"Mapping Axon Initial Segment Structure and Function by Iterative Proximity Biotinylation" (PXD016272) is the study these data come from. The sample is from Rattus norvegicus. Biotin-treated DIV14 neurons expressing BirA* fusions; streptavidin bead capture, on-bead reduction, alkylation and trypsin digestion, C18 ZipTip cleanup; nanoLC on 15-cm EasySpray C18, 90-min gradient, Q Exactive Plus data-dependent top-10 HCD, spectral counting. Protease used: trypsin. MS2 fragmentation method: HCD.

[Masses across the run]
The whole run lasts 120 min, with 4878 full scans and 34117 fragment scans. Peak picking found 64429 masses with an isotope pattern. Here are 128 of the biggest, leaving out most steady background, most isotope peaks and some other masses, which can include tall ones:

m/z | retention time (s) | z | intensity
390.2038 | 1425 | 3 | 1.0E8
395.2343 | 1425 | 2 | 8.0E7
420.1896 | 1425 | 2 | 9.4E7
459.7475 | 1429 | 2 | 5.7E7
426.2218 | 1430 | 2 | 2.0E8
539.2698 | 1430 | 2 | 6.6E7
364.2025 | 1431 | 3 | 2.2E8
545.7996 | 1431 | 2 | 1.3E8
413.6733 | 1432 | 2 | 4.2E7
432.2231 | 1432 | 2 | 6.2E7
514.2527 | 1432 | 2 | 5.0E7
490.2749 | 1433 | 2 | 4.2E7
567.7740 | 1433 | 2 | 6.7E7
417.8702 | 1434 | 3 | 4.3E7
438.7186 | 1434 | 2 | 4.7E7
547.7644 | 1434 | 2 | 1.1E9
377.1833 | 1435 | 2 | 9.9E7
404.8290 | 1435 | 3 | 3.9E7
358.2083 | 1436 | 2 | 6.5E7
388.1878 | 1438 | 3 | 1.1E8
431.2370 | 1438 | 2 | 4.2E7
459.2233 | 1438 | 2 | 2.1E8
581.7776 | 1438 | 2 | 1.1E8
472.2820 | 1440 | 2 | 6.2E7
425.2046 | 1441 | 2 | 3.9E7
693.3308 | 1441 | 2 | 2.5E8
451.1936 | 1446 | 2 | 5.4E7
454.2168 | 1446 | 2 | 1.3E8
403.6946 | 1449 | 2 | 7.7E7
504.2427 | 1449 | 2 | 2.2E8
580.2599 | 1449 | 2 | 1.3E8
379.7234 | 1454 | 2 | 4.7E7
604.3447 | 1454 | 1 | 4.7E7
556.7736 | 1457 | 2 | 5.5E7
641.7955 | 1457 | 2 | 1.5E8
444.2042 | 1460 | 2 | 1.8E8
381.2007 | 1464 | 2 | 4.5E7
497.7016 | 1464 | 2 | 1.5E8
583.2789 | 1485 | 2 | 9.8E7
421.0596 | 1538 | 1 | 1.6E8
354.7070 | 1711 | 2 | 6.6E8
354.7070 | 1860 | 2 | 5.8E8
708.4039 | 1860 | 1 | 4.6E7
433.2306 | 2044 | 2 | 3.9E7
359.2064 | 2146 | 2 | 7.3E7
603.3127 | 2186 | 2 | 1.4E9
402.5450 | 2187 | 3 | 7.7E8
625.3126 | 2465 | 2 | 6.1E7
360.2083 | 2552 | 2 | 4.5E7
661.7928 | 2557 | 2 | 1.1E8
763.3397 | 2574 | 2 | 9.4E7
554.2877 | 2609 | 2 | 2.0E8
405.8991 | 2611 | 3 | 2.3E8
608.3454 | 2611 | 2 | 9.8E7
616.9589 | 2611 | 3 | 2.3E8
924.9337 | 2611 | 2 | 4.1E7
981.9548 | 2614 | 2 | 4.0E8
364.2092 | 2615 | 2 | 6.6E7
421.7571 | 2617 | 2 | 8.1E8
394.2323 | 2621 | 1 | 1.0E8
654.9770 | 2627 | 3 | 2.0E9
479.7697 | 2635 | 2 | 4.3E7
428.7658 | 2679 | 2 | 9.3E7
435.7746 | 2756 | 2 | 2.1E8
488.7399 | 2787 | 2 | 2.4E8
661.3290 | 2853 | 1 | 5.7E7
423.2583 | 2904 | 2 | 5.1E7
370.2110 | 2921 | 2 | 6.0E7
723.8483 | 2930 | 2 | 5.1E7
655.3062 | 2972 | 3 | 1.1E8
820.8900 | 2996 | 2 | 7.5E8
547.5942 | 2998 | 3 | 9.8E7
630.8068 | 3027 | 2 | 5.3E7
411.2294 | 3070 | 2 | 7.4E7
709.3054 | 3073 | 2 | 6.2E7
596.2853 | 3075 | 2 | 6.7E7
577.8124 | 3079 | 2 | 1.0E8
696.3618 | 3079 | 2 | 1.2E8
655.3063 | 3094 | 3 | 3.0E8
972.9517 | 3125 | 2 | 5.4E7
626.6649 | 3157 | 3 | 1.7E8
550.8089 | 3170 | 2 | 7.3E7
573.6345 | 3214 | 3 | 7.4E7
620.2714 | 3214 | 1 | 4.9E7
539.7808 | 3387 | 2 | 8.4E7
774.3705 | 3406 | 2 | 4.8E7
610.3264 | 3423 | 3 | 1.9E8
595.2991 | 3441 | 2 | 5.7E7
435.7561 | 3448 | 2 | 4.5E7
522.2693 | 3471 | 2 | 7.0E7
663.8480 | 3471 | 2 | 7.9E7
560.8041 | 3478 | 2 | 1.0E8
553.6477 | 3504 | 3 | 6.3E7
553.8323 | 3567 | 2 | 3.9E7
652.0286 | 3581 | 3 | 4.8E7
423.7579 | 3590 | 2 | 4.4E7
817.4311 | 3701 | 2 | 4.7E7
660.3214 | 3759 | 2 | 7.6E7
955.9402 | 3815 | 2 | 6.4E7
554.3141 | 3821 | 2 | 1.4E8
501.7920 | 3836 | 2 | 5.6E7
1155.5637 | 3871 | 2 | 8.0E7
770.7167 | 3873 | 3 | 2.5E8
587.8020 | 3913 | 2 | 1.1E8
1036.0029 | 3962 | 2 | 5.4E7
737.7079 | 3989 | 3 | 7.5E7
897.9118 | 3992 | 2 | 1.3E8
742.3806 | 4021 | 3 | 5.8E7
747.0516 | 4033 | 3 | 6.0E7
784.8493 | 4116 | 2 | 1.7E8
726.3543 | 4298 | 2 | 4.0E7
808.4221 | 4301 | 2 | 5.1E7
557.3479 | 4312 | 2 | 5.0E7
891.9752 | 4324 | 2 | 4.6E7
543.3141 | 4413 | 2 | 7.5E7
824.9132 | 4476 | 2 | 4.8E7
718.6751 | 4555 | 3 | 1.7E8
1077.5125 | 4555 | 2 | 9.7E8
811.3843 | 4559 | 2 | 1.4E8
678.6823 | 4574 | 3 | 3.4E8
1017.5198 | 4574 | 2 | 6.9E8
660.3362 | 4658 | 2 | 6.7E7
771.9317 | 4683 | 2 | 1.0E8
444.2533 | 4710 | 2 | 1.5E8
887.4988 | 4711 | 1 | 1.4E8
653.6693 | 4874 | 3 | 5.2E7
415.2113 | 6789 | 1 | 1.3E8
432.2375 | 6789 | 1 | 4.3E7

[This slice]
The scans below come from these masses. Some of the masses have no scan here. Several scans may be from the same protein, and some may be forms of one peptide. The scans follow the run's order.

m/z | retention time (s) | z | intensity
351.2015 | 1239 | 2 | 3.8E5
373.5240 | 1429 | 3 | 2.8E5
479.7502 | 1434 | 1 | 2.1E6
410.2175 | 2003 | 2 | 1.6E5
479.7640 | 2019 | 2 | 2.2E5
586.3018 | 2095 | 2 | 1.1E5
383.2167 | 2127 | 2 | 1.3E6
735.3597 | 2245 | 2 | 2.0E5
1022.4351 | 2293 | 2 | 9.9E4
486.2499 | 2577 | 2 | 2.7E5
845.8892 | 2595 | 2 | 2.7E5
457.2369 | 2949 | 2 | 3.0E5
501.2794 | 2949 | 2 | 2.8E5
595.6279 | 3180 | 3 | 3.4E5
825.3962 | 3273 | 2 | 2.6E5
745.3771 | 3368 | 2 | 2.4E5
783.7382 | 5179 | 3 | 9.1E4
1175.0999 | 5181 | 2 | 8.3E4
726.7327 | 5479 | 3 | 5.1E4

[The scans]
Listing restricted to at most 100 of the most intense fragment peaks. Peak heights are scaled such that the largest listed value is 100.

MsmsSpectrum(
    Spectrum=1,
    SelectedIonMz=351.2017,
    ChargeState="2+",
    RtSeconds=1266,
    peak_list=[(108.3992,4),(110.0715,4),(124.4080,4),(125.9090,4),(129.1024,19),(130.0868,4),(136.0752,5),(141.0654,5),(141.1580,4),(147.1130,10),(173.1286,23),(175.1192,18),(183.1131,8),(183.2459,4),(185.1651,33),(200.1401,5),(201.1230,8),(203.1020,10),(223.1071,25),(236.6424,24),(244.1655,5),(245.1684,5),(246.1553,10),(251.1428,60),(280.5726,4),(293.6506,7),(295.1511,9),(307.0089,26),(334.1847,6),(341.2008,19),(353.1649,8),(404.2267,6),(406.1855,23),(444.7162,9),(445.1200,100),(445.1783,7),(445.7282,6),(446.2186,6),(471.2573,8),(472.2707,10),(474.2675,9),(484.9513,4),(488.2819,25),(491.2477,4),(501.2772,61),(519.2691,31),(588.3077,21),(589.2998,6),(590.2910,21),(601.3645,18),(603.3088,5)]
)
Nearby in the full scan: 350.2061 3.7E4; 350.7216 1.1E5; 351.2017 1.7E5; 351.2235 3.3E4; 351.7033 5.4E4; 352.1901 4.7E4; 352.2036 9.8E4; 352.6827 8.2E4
Fragment assignments:
m/z 501.2772: y5
m/z 251.1428: y5++
m/z 173.1286: a2
m/z 588.3077: y6
m/z 175.1192: y1
m/z 246.1553: y2
m/z 183.1131: b2-H2O
m/z 201.1230: b2
Top hit: LSTPGAR 0.45; VTPASAR 0.15
More than one sequence is compatible with the scan.

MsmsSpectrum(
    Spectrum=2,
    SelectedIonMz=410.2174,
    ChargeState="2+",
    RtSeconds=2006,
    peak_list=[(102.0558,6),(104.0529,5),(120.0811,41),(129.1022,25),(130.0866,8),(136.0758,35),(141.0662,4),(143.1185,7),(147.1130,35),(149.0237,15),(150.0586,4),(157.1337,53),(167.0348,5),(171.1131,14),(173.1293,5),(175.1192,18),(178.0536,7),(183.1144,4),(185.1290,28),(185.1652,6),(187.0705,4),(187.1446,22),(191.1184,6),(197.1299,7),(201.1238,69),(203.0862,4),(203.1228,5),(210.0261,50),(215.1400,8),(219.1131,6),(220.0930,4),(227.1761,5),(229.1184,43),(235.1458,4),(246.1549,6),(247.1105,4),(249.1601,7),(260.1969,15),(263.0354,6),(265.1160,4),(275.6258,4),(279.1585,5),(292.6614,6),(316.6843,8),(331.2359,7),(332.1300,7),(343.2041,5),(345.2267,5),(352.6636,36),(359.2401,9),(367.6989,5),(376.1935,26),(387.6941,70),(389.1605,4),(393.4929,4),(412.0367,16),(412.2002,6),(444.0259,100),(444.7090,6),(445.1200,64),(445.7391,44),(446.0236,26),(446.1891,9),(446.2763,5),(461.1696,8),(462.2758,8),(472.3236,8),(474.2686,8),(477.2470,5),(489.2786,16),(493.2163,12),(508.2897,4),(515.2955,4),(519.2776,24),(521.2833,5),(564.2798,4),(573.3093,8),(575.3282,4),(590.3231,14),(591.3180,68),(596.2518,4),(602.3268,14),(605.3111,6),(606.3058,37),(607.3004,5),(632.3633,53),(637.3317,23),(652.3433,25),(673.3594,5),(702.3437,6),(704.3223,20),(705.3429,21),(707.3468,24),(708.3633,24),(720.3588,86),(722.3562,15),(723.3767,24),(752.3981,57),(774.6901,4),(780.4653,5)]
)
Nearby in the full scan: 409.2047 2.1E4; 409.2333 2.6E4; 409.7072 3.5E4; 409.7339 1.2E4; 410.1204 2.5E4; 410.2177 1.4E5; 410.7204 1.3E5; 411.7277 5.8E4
Fragment assignments:
m/z 720.3588: y6
m/z 201.1238: a2
m/z 591.3180: y5
m/z 229.1184: b2
m/z 147.1130: y1
m/z 129.1022: y1-H2O
m/z 260.1969: y2
m/z 462.2758: y4
m/z 130.0866: y1-NH3
m/z 461.1696: internal EEMA
m/z 573.3093: y5-H2O
m/z 331.2359: y3
m/z 332.1300: internal EMA
m/z 702.3437: y6-H2O
m/z 102.0558: imm(E)
m/z 104.0529: imm(M)
Top hit: VEEMAIK 0.99
Protein: Neurofilament medium polypeptide (Nefm, P12839)
Probably mixed in: FAQELGR, charge 2, m/z 410.72; its peaks: y1 175.1192, b2 219.1131, y3 345.2267, y4 474.2686, y5 602.3268, y6 673.3594

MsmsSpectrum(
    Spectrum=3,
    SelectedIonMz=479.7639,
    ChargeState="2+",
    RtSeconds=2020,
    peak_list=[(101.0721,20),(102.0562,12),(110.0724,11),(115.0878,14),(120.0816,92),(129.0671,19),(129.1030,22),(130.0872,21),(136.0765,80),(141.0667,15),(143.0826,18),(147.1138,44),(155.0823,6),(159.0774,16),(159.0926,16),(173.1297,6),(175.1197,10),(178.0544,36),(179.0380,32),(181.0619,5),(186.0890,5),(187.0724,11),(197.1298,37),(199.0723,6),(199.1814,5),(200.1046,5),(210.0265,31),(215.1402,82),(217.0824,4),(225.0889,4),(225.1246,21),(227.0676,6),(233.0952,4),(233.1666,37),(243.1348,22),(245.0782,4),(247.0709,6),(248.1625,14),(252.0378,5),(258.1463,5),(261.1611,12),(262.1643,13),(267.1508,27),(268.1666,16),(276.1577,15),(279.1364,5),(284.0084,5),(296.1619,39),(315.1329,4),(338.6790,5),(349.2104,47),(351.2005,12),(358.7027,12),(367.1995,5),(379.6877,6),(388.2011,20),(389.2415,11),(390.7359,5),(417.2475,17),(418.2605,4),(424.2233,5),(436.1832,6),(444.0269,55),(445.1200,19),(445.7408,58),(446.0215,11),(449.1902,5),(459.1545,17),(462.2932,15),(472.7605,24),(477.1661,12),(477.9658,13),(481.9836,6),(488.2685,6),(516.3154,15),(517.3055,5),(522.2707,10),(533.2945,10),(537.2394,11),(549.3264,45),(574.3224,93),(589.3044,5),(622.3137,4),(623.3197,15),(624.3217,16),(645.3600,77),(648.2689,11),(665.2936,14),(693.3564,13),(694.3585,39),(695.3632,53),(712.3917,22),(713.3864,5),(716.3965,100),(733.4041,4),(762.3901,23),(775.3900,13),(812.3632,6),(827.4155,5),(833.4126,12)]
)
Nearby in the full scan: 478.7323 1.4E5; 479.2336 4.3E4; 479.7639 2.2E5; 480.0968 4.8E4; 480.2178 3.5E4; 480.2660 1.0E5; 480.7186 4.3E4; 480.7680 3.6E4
Fragment assignments:
m/z 716.3965: y7
m/z 574.3224: y5
m/z 215.1402: a2
m/z 645.3600: y6
m/z 147.1138: y1
m/z 296.1619: b3-H2O
m/z 129.1030: y1-H2O
m/z 243.1348: b2
m/z 130.0872: y1-NH3
m/z 225.1246: b2-H2O
m/z 101.0721: imm(Q)
m/z 276.1577: y2
m/z 358.7027: y7++
m/z 102.0562: a1
m/z 389.2415: y3
m/z 367.1995: b4-H2O
m/z 517.3055: y4
m/z 200.1046: internal AAG
m/z 258.1463: y2-H2O
m/z 424.2233: b5-H2O
Top hit: ELAAGQIEK 0.99
Protein: RB binding protein 6, ubiquitin ligase (Rbbp6, A0ABK0LEQ4)

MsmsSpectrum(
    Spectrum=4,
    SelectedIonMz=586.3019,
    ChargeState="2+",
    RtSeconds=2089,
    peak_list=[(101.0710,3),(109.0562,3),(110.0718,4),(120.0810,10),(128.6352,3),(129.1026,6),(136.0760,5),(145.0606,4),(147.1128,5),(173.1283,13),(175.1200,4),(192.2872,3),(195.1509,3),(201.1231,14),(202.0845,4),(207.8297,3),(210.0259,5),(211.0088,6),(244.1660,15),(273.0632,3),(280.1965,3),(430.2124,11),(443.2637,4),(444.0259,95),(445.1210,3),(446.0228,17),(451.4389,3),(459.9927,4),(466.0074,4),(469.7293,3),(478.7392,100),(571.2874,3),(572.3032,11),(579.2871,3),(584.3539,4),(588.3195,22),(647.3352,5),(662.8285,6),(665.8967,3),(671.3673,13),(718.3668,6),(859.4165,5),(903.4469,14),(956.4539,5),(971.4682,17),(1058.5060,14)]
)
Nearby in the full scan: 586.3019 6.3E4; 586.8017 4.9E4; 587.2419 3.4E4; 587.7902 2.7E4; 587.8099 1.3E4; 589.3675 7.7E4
Fragment assignments:
m/z 971.4682: y10
m/z 244.1660: y2
m/z 201.1231: b2
m/z 1058.5060: y11
m/z 173.1283: a2
m/z 671.3673: y7
m/z 572.3032: y6
m/z 129.1026: y1-H2O
m/z 147.1128: y1
m/z 443.2637: y5
m/z 101.0710: imm(Q)
Top hit: LSGDQVEAGAPK 0.99
Protein: Treacher Collins Franceschetti syndrome 1, homolog (Predicted), isoform CRA_a (Tcof1_predicted, A6IXE0)

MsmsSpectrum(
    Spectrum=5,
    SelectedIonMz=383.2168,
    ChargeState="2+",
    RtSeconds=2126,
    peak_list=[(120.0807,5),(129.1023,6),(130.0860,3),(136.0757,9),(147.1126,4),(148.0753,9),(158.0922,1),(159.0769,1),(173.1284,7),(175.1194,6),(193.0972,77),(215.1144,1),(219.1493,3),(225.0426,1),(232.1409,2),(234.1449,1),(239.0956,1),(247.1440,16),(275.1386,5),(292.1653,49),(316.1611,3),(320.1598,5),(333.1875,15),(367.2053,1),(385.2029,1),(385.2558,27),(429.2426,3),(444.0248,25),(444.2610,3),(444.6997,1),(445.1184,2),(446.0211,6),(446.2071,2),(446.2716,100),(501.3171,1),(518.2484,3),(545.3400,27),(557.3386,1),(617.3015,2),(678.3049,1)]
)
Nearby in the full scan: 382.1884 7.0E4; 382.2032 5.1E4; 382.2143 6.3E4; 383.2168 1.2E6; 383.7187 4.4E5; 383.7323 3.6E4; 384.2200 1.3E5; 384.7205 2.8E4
Fragment assignments: none
Top hit: not identified

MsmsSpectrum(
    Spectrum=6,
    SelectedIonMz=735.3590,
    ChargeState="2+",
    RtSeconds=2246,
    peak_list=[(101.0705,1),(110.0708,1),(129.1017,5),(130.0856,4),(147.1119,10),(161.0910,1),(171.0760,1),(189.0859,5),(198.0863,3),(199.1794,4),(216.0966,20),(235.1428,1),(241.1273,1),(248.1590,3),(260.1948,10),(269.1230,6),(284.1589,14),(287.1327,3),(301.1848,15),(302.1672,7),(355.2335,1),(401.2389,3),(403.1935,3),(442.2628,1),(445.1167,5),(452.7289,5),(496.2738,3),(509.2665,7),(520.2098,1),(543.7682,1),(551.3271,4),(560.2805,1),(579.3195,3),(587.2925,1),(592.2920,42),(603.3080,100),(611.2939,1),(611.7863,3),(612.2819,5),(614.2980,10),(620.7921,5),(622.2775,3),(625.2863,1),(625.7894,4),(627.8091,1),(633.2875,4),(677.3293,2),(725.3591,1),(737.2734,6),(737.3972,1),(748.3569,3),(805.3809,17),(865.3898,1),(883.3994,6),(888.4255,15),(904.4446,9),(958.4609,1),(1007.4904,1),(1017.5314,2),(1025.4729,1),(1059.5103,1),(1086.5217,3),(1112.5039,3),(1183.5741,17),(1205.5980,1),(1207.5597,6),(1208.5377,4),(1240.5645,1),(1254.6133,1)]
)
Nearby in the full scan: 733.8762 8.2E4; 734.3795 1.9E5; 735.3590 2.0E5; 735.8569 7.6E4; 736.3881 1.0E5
Fragment assignments:
m/z 592.2920: y11++
m/z 216.0966: b2
m/z 1183.5741: y11
m/z 888.4255: y8
m/z 301.1848: y3
m/z 284.1589: y3-NH3
m/z 147.1119: y1
m/z 269.1230: b3-H2O
m/z 129.1017: y1-H2O
m/z 130.0856: y1-NH3
m/z 287.1327: b3
m/z 198.0863: b2-H2O
m/z 1086.5217: y10
m/z 627.8091: y12++
m/z 543.7682: y10++
m/z 1254.6133: y12
Top hit: NTAPPTEEETVPGK 0.90
Protein: Microtubule-associated protein 4 (Map4, Q5M7W5)
Probably mixed in: LIQSHPESAEDLK, charge 2, m/z 733.88; its peaks: y2 260.1948, b3 355.2335, b4 442.2628, b5 579.3195, y11 1240.5645

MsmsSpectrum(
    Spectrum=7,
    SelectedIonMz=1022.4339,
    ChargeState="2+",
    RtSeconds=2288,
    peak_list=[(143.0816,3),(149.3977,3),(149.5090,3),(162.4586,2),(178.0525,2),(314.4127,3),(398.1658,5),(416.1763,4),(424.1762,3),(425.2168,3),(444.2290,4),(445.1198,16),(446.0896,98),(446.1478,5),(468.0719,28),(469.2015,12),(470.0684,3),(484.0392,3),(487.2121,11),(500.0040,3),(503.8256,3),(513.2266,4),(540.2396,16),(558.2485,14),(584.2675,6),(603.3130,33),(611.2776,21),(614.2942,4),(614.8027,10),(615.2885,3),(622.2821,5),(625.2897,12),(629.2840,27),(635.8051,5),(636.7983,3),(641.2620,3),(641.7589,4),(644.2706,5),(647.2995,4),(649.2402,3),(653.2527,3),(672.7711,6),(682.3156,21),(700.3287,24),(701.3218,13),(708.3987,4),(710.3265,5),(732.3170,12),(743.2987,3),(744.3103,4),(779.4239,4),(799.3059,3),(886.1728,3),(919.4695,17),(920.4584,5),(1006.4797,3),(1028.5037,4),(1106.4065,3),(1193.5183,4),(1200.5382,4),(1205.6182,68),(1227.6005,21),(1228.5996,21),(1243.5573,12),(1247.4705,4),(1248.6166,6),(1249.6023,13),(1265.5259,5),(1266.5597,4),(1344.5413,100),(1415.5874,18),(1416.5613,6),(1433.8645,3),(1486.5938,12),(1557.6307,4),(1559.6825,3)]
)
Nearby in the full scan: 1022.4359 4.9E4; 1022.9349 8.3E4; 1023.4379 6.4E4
Fragment assignments:
m/z 1344.5413: y12
m/z 629.2840: b8
m/z 700.3287: b9
m/z 682.3156: b9-H2O
m/z 611.2776: b8-H2O
m/z 1415.5874: y13
m/z 540.2396: b7-H2O
m/z 558.2485: b7
m/z 469.2015: b6-H2O
m/z 1486.5938: y14
m/z 487.2121: b6
m/z 672.7711: y12++
m/z 398.1658: b5-H2O
m/z 416.1763: b5
m/z 1557.6307: y15
m/z 1247.4705: y11
m/z 143.0816: b2
Top hit: AADGTAAAAPPEEEDEEEGGK 0.90
Protein: FERM, ARHGEF and pleckstrin domain-containing protein 1 (Farp1, F1LYQ8)

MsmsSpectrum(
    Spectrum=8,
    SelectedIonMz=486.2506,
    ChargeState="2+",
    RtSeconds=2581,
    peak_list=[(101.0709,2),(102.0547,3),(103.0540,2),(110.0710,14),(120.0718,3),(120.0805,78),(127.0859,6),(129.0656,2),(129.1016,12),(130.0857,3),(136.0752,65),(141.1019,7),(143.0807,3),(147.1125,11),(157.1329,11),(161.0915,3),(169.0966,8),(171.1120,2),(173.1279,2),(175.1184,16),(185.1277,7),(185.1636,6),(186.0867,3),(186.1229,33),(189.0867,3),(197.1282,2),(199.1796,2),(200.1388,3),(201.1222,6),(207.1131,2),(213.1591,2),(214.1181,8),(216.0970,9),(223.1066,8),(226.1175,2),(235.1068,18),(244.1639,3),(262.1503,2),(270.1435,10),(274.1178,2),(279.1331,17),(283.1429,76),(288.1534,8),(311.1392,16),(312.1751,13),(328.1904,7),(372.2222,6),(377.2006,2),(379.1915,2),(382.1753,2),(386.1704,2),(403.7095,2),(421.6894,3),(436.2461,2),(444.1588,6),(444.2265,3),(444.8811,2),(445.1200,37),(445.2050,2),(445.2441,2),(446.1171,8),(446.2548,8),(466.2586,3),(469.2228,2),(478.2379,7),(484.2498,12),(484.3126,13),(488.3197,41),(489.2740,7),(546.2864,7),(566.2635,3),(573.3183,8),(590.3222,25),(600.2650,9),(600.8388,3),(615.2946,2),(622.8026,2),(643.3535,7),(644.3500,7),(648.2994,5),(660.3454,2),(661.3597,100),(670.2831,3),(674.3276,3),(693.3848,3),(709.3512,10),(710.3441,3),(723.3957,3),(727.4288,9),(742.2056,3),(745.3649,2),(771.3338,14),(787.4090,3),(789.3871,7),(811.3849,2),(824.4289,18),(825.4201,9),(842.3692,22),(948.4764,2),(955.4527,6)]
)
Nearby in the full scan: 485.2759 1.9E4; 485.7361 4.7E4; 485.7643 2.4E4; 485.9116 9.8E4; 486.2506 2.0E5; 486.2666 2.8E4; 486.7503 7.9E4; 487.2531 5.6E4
Fragment assignments:
m/z 661.3597: y6
m/z 120.0805: imm(F)
m/z 283.1429: a2
m/z 136.0752: imm(Y)
m/z 590.3222: y5
m/z 235.1068: internal YA
m/z 824.4289: y7
m/z 311.1392: b2
m/z 175.1184: y1
m/z 216.0970: internal TN
m/z 489.2740: y4
m/z 643.3535: y6-H2O
m/z 201.1222: internal LS
m/z 710.3441: b6
m/z 262.1503: y2
m/z 382.1753: b3
m/z 403.7095: y7-H2O++
m/z 207.1131: internal YA-CO
m/z 173.1279: internal LS-CO
Top hit: FYATNLSR 0.99
Protein: Potassium voltage-gated channel subfamily KQT member 2 (Kcnq2, O88943)

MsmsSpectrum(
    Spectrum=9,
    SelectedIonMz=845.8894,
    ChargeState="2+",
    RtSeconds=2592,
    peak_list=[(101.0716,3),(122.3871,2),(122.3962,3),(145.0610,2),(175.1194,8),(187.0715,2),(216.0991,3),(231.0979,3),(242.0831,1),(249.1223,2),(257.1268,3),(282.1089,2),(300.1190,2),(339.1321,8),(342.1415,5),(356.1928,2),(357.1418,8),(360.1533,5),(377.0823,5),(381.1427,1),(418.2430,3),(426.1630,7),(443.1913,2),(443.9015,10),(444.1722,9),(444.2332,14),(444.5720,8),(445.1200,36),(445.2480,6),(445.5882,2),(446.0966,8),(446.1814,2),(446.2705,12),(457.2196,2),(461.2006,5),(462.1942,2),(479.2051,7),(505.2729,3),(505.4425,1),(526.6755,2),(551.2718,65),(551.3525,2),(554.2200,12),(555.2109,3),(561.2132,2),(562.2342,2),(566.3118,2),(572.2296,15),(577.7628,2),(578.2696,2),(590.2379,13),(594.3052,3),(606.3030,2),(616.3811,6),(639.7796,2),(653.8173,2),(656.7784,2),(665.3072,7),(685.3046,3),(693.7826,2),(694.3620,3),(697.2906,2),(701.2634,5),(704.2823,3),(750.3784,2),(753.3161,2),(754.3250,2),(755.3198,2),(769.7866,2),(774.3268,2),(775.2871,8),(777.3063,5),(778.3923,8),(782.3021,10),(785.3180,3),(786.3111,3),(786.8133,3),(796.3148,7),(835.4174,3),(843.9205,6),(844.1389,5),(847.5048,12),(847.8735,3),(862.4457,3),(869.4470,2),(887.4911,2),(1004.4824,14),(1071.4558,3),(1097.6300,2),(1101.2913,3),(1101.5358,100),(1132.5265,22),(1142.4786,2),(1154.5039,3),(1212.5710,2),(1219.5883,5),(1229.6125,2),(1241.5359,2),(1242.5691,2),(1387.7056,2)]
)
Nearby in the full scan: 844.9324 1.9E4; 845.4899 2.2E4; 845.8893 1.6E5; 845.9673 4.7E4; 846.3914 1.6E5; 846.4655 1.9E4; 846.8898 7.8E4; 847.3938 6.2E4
Fragment assignments:
m/z 1101.5358: y10
m/z 551.2718: y10++
m/z 572.2296: b6-H2O
m/z 1004.4824: y9
m/z 590.2379: b6
m/z 444.1722: b5-H2O
m/z 175.1194: y1
m/z 357.1418: b4-H2O
m/z 778.3923: y7
m/z 665.3072: y6
m/z 360.1533: internal SGSQ
m/z 216.0991: internal SQ
m/z 101.0716: imm(Q)
m/z 505.2729: y5
m/z 231.0979: b2
m/z 418.2430: y4
m/z 300.1190: b3-H2O
m/z 606.3030: y11-H2O++
m/z 145.0610: internal SG
m/z 1212.5710: y11-NH3
Top hit: ETSGSQPPELC[+57.0215]SGVSR 0.99
Protein: Microtubule-associated protein 4 (Map4, Q5M7W5)

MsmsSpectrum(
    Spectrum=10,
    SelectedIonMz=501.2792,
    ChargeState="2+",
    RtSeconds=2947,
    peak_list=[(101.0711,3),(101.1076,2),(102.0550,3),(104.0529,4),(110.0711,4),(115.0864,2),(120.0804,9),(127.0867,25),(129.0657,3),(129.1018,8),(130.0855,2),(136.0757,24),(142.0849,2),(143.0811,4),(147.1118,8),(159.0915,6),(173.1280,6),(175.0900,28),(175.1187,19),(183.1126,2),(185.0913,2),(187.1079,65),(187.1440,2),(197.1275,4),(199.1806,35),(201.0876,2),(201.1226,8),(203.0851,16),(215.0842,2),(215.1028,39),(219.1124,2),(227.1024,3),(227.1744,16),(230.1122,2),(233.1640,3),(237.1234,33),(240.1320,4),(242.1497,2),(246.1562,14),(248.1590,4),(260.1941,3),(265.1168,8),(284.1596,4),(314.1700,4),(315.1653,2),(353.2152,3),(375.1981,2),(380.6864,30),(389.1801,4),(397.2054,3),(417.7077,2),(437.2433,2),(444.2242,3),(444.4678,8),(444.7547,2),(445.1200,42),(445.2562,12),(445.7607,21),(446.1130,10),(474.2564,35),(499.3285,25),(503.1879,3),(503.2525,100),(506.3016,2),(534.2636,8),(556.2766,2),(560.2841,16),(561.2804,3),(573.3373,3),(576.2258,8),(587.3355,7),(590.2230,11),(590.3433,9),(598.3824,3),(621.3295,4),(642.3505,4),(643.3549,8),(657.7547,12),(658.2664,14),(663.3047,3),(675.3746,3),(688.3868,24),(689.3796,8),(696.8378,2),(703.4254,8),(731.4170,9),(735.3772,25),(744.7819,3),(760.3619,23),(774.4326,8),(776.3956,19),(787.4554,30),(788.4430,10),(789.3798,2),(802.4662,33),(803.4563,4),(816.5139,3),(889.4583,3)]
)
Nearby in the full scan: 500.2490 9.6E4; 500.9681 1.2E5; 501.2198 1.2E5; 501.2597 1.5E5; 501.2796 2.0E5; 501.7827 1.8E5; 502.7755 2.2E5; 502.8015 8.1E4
Fragment assignments:
m/z 187.1079: a2
m/z 215.1028: b2
m/z 474.2564: y4
m/z 787.4554: y7
m/z 688.3868: y6
m/z 129.1018: y1-H2O
m/z 147.1118: y1
m/z 587.3355: y5
m/z 248.1590: y2
m/z 314.1700: b3
m/z 102.0550: imm(E)
m/z 397.2054: b4-H2O
m/z 130.0855: y1-NH3
m/z 101.1076: imm(K)
Top hit: DVVTLPETK 0.99
Protein: Microtubule-associated protein 4 (Map4, Q5M7W5)

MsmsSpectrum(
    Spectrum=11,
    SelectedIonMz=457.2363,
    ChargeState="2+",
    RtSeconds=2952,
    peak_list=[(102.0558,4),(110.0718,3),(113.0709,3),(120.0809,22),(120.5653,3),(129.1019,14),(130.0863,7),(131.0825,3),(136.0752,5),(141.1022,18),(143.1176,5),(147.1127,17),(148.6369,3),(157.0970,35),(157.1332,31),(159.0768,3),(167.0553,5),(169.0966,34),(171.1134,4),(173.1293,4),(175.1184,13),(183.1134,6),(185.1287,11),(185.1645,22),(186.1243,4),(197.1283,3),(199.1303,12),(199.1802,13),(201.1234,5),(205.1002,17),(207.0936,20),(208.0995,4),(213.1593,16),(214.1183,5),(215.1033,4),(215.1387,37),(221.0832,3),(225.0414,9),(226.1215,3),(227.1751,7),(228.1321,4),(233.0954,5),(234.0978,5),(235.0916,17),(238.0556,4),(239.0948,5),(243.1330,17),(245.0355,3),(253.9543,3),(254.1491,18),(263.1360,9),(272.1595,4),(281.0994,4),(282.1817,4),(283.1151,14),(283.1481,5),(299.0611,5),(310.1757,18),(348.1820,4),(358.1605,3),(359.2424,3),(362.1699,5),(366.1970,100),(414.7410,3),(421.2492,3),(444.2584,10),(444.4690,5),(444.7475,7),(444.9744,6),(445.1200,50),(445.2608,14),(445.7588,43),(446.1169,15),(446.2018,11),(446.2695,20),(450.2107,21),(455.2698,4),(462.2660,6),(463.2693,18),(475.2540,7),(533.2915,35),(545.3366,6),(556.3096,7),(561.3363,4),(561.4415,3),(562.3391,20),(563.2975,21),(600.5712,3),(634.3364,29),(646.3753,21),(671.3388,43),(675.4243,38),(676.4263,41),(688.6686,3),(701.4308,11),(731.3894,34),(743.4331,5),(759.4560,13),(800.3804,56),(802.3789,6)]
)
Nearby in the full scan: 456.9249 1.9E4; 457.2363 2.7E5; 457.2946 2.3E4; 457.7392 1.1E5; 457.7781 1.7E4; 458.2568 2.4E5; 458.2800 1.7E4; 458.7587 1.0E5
Fragment assignments:
m/z 800.3804: y6
m/z 671.3388: y5
m/z 215.1387: a2
m/z 120.0809: imm(F)
m/z 310.1757: y2
m/z 147.1127: y1
m/z 243.1330: b2
m/z 129.1019: y1-H2O
m/z 556.3096: y4
m/z 130.0863: y1-NH3
m/z 136.0752: imm(Y)
m/z 102.0558: imm(E)
m/z 358.1605: b3
Top hit: IEDVFYK 0.95
Protein: Serine/arginine-rich splicing factor 1 (Srsf1, A0A8I6GMR8)

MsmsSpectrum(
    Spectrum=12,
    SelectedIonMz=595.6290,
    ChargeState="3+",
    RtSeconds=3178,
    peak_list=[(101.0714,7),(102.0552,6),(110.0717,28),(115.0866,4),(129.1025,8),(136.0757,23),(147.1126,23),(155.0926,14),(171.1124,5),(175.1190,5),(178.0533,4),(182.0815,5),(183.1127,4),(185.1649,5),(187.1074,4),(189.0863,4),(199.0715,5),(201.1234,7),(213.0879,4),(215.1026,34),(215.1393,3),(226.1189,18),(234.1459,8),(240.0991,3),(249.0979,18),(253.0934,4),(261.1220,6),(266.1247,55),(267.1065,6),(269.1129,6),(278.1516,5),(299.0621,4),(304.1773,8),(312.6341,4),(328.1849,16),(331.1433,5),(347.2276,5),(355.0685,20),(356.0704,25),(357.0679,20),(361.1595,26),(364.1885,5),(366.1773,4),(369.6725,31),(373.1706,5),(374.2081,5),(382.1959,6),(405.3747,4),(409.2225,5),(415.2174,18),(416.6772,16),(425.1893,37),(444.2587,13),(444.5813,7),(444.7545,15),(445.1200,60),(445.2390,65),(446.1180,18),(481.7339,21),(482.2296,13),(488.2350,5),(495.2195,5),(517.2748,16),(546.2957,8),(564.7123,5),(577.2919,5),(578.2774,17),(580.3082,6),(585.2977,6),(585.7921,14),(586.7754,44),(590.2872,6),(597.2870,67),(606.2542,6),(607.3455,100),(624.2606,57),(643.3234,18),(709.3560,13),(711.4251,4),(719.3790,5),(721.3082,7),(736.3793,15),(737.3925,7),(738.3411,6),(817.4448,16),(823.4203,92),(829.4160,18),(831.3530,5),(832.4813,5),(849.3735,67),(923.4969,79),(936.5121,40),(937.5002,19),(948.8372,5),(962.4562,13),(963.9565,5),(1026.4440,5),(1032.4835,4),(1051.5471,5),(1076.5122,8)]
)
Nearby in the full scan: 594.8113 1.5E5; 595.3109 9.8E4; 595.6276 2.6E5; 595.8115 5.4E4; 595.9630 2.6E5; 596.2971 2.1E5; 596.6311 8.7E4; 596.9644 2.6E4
Fragment assignments:
m/z 607.3455: y5
m/z 823.4203: y7
m/z 849.3735: b7
m/z 624.2606: b5
m/z 936.5121: y8
m/z 425.1893: b7++
m/z 110.0717: imm(H)
m/z 361.1595: b6++
m/z 147.1126: y1
m/z 136.0757: imm(Y)
m/z 481.7339: b8++
m/z 416.6772: b7-NH3++
m/z 736.3793: y6
m/z 962.4562: b8
m/z 304.1773: y5++
m/z 129.1025: y1-H2O
m/z 234.1459: y2
m/z 201.1234: a2
m/z 101.0714: imm(Q)
m/z 721.3082: b6
m/z 102.0552: imm(E)
m/z 606.2542: b5-H2O
m/z 831.3530: b7-H2O
m/z 347.2276: y3
m/z 495.2195: b4
m/z 374.2081: internal PYL
m/z 364.1885: internal YLS
m/z 366.1773: b3
m/z 312.6341: b5++
Top hit: LDHEEPQLSEPYLSK 0.99
Protein: Ganglioside-induced differentiation-associated protein 1-like 1 (Gdap1l1, B4F774)

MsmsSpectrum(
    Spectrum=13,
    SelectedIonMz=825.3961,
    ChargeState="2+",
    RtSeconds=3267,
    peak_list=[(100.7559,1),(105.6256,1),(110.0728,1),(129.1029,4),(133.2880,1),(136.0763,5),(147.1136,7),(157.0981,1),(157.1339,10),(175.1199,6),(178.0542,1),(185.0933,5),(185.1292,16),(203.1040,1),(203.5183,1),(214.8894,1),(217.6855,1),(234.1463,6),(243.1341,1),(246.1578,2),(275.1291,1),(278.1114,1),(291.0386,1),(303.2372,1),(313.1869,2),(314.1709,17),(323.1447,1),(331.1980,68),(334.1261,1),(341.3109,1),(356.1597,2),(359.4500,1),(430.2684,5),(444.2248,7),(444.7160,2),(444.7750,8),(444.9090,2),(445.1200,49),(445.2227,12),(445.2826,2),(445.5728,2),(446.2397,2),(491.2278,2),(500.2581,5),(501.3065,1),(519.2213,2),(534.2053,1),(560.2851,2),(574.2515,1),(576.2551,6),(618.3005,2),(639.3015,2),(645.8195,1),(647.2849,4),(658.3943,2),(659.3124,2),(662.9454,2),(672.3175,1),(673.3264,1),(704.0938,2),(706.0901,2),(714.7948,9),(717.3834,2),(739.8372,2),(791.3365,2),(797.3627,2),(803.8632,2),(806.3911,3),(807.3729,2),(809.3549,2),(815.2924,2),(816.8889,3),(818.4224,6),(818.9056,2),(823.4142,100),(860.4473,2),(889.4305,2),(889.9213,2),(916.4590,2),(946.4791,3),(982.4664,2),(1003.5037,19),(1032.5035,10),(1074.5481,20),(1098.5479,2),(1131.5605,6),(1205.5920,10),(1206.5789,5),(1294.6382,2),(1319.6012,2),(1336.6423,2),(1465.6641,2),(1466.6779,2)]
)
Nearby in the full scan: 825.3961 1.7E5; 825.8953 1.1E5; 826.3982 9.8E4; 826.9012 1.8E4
Fragment assignments:
m/z 331.1980: y3
m/z 1074.5481: y11
m/z 1003.5037: y10
m/z 314.1709: b3
m/z 185.1292: b2
m/z 157.1339: a2
m/z 1205.5920: y12
m/z 147.1136: y1
m/z 818.4224: y8
m/z 234.1463: y2
m/z 576.2551: b5
m/z 430.2684: y4
m/z 647.2849: b6
m/z 129.1029: y1-H2O
m/z 946.4791: y9
m/z 816.8889: precursor-NH3++
m/z 1319.6012: b13
m/z 1336.6423: y13
m/z 1466.6779: y14 13C
m/z 1465.6641: y14
m/z 717.3834: y7
m/z 313.1869: y3-H2O
m/z 334.1261: internal MMA
m/z 501.3065: y5
Top hit: ALEMMAGQTTDAVPSK 0.99
Protein: Microtubule-associated protein 4 (Map4, Q5M7W5)

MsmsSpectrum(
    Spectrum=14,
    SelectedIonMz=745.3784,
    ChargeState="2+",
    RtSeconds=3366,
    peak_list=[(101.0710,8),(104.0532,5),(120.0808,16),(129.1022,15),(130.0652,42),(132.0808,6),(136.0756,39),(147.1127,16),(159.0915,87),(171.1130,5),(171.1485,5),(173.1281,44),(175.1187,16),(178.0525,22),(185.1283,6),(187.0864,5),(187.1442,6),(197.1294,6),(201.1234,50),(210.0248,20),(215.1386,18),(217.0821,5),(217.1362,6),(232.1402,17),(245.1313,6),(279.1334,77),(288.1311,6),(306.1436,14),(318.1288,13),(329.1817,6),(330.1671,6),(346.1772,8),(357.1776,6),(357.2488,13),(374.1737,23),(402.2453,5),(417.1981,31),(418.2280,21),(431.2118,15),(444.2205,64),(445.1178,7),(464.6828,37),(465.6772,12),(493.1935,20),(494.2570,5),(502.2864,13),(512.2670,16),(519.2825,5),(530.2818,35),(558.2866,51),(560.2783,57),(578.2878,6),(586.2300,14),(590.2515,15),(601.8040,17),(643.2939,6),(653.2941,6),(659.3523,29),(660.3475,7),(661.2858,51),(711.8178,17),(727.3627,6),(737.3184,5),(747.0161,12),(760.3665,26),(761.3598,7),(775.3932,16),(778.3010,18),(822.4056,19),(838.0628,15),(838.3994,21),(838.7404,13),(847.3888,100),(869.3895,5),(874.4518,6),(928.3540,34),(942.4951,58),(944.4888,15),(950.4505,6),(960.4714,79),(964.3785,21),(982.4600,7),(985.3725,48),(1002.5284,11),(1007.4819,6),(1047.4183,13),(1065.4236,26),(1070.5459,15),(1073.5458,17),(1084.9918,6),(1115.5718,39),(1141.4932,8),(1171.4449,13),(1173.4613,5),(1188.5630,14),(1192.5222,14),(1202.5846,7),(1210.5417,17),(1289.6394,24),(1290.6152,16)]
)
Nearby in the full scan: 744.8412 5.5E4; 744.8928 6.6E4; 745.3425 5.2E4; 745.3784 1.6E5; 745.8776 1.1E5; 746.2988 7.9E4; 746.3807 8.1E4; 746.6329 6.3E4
Fragment assignments:
m/z 847.3888: y8
m/z 960.4714: y9
m/z 661.2858: y6
m/z 201.1234: b2
m/z 173.1281: a2
m/z 530.2818: b5
m/z 417.1981: b4
m/z 760.3665: y7
m/z 1289.6394: y12
m/z 232.1402: y2
m/z 1073.5458: y10
m/z 175.1187: y1
m/z 512.2670: b5-H2O
m/z 431.2118: internal TTDI
m/z 590.2515: y5
m/z 318.1288: internal TTD
m/z 502.2864: a5
m/z 330.1671: internal TDI
Top hit: VTTDIISVANEDGR 0.99
Protein: Teneurin transmembrane protein 4 (Tenm4, A0ABK0LJN5)

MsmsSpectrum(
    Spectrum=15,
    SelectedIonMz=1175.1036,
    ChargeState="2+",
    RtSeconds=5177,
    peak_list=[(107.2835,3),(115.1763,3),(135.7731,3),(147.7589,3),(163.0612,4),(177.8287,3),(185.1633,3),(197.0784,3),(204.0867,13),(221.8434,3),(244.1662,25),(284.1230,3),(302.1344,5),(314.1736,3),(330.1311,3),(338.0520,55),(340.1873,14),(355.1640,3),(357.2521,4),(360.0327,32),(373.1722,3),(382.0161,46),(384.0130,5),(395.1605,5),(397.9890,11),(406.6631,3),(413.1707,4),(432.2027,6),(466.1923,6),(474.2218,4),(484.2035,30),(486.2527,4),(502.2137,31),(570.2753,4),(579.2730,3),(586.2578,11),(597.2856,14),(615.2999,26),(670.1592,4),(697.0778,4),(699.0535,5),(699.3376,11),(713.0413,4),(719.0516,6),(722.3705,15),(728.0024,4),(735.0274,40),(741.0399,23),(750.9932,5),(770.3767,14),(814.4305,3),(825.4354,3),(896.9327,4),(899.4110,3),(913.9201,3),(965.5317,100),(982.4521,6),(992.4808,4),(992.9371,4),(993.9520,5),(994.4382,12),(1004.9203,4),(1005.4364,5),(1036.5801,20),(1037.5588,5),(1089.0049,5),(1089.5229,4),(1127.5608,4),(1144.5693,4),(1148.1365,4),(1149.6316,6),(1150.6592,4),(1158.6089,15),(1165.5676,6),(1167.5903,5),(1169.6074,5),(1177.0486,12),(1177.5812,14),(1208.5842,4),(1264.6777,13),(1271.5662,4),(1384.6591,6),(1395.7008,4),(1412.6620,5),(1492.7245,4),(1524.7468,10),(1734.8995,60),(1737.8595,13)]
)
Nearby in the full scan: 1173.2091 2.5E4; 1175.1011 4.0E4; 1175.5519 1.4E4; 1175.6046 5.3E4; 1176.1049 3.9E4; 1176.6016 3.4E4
Fragment assignments:
m/z 965.5317: y9
m/z 1734.8995: y16
m/z 502.2137: b5
m/z 484.2035: b5-H2O
m/z 615.2999: b6
m/z 244.1662: y2
m/z 1036.5801: y10
m/z 597.2856: b6-H2O
m/z 340.1873: internal PIE
m/z 1264.6777: y12
m/z 699.3376: internal PIEMDL
m/z 586.2578: internal PIEMD
m/z 1524.7468: y14
m/z 1149.6316: y11
m/z 1384.6591: b13
m/z 302.1344: a3
m/z 474.2218: a5
m/z 1395.7008: y13
m/z 413.1707: b4-H2O
m/z 357.2521: y3
m/z 330.1311: b3
m/z 825.4354: b8
m/z 373.1722: internal AETA
Top hit: EAETALPIEMDLAPPEDVALPK 0.99
Protein: Microtubule-associated protein 4 (Map4, Q5M7W5)

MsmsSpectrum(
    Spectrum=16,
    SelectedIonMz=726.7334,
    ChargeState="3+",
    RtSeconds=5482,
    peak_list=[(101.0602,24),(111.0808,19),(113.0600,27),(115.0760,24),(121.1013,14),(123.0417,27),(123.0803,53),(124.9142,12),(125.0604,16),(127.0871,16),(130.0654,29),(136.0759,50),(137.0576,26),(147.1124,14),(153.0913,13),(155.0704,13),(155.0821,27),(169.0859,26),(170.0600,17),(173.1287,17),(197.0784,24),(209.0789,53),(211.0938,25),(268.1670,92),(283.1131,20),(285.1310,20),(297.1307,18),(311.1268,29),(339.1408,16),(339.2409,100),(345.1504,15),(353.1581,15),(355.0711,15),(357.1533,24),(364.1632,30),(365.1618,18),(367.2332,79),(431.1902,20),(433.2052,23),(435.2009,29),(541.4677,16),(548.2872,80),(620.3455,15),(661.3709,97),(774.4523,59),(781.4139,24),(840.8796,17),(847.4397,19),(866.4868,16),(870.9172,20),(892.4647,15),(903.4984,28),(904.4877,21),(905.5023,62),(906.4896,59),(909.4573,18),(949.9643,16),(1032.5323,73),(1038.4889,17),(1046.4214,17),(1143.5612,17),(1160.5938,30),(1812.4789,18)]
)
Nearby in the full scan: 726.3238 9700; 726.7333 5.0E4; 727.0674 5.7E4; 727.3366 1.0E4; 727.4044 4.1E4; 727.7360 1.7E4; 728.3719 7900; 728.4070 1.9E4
Fragment assignments:
m/z 339.2409: a4
m/z 661.3709: y6
m/z 268.1670: b3
m/z 548.2872: y5
m/z 367.2332: b4
m/z 1032.5323: y9
m/z 905.5023: b9
m/z 774.4523: y7
m/z 906.4896: y16++
m/z 364.1632: y3
m/z 1160.5938: y10
m/z 435.2009: y4
m/z 903.4984: y8
m/z 155.0821: b2
m/z 1143.5612: y10-NH3
m/z 127.0871: a2
m/z 147.1124: y1
Top hit: GPIVPEIQALQEEIIIAGC[+57.0215]K 0.99
Protein: Teneurin transmembrane protein 4 (Tenm4, A0ABK0LJN5)

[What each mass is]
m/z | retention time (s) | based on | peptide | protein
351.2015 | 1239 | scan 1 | LSTPGAR (only a guess) | -
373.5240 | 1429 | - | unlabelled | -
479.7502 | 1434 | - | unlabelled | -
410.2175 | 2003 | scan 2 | VEEMAIK | Nefm
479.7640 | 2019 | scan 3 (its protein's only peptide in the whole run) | ELAAGQIEK | Rbbp6 (rests on one peptide)
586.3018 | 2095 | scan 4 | LSGDQVEAGAPK | Treacher Collins Franceschetti syndrome 1, homolog (Predicted), isoform CRA_a (A6IXE0)
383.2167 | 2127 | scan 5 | unlabelled | -
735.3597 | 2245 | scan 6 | NTAPPTEEETVPGK | Map4
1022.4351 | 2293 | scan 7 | AADGTAAAAPPEEEDEEEGGK | Farp1
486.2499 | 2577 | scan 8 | FYATNLSR | Kcnq2
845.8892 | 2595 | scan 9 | ETSGSQPPELC[+57.0215]SGVSR | Map4
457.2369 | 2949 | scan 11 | IEDVFYK | Srsf1
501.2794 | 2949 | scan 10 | DVVTLPETK | Map4
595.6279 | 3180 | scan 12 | LDHEEPQLSEPYLSK | Gdap1l1
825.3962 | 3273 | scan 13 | ALEMMAGQTTDAVPSK | Map4
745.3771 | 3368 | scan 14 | VTTDIISVANEDGR | Tenm4
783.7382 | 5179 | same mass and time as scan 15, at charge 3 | EAETALPIEMDLAPPEDVALPK | Map4
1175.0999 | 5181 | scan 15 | EAETALPIEMDLAPPEDVALPK | Map4
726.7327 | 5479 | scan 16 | GPIVPEIQALQEEIIIAGC[+57.0215]K | Tenm4

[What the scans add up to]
- Scans 6, 9, 10, 13 and 15: 5 peptides of Microtubule-associated protein 4 (Map4, Q5M7W5). These scans cover residues 240-255, 334-347, 354-375, 490-498 and 627-642 of its 1057 residues.
- Scans 14 and 16: 2 peptides of Teneurin transmembrane protein 4 (Tenm4, A0ABK0LJN5). These scans cover residues 1134-1153 and 2674-2687 of its 2864 residues.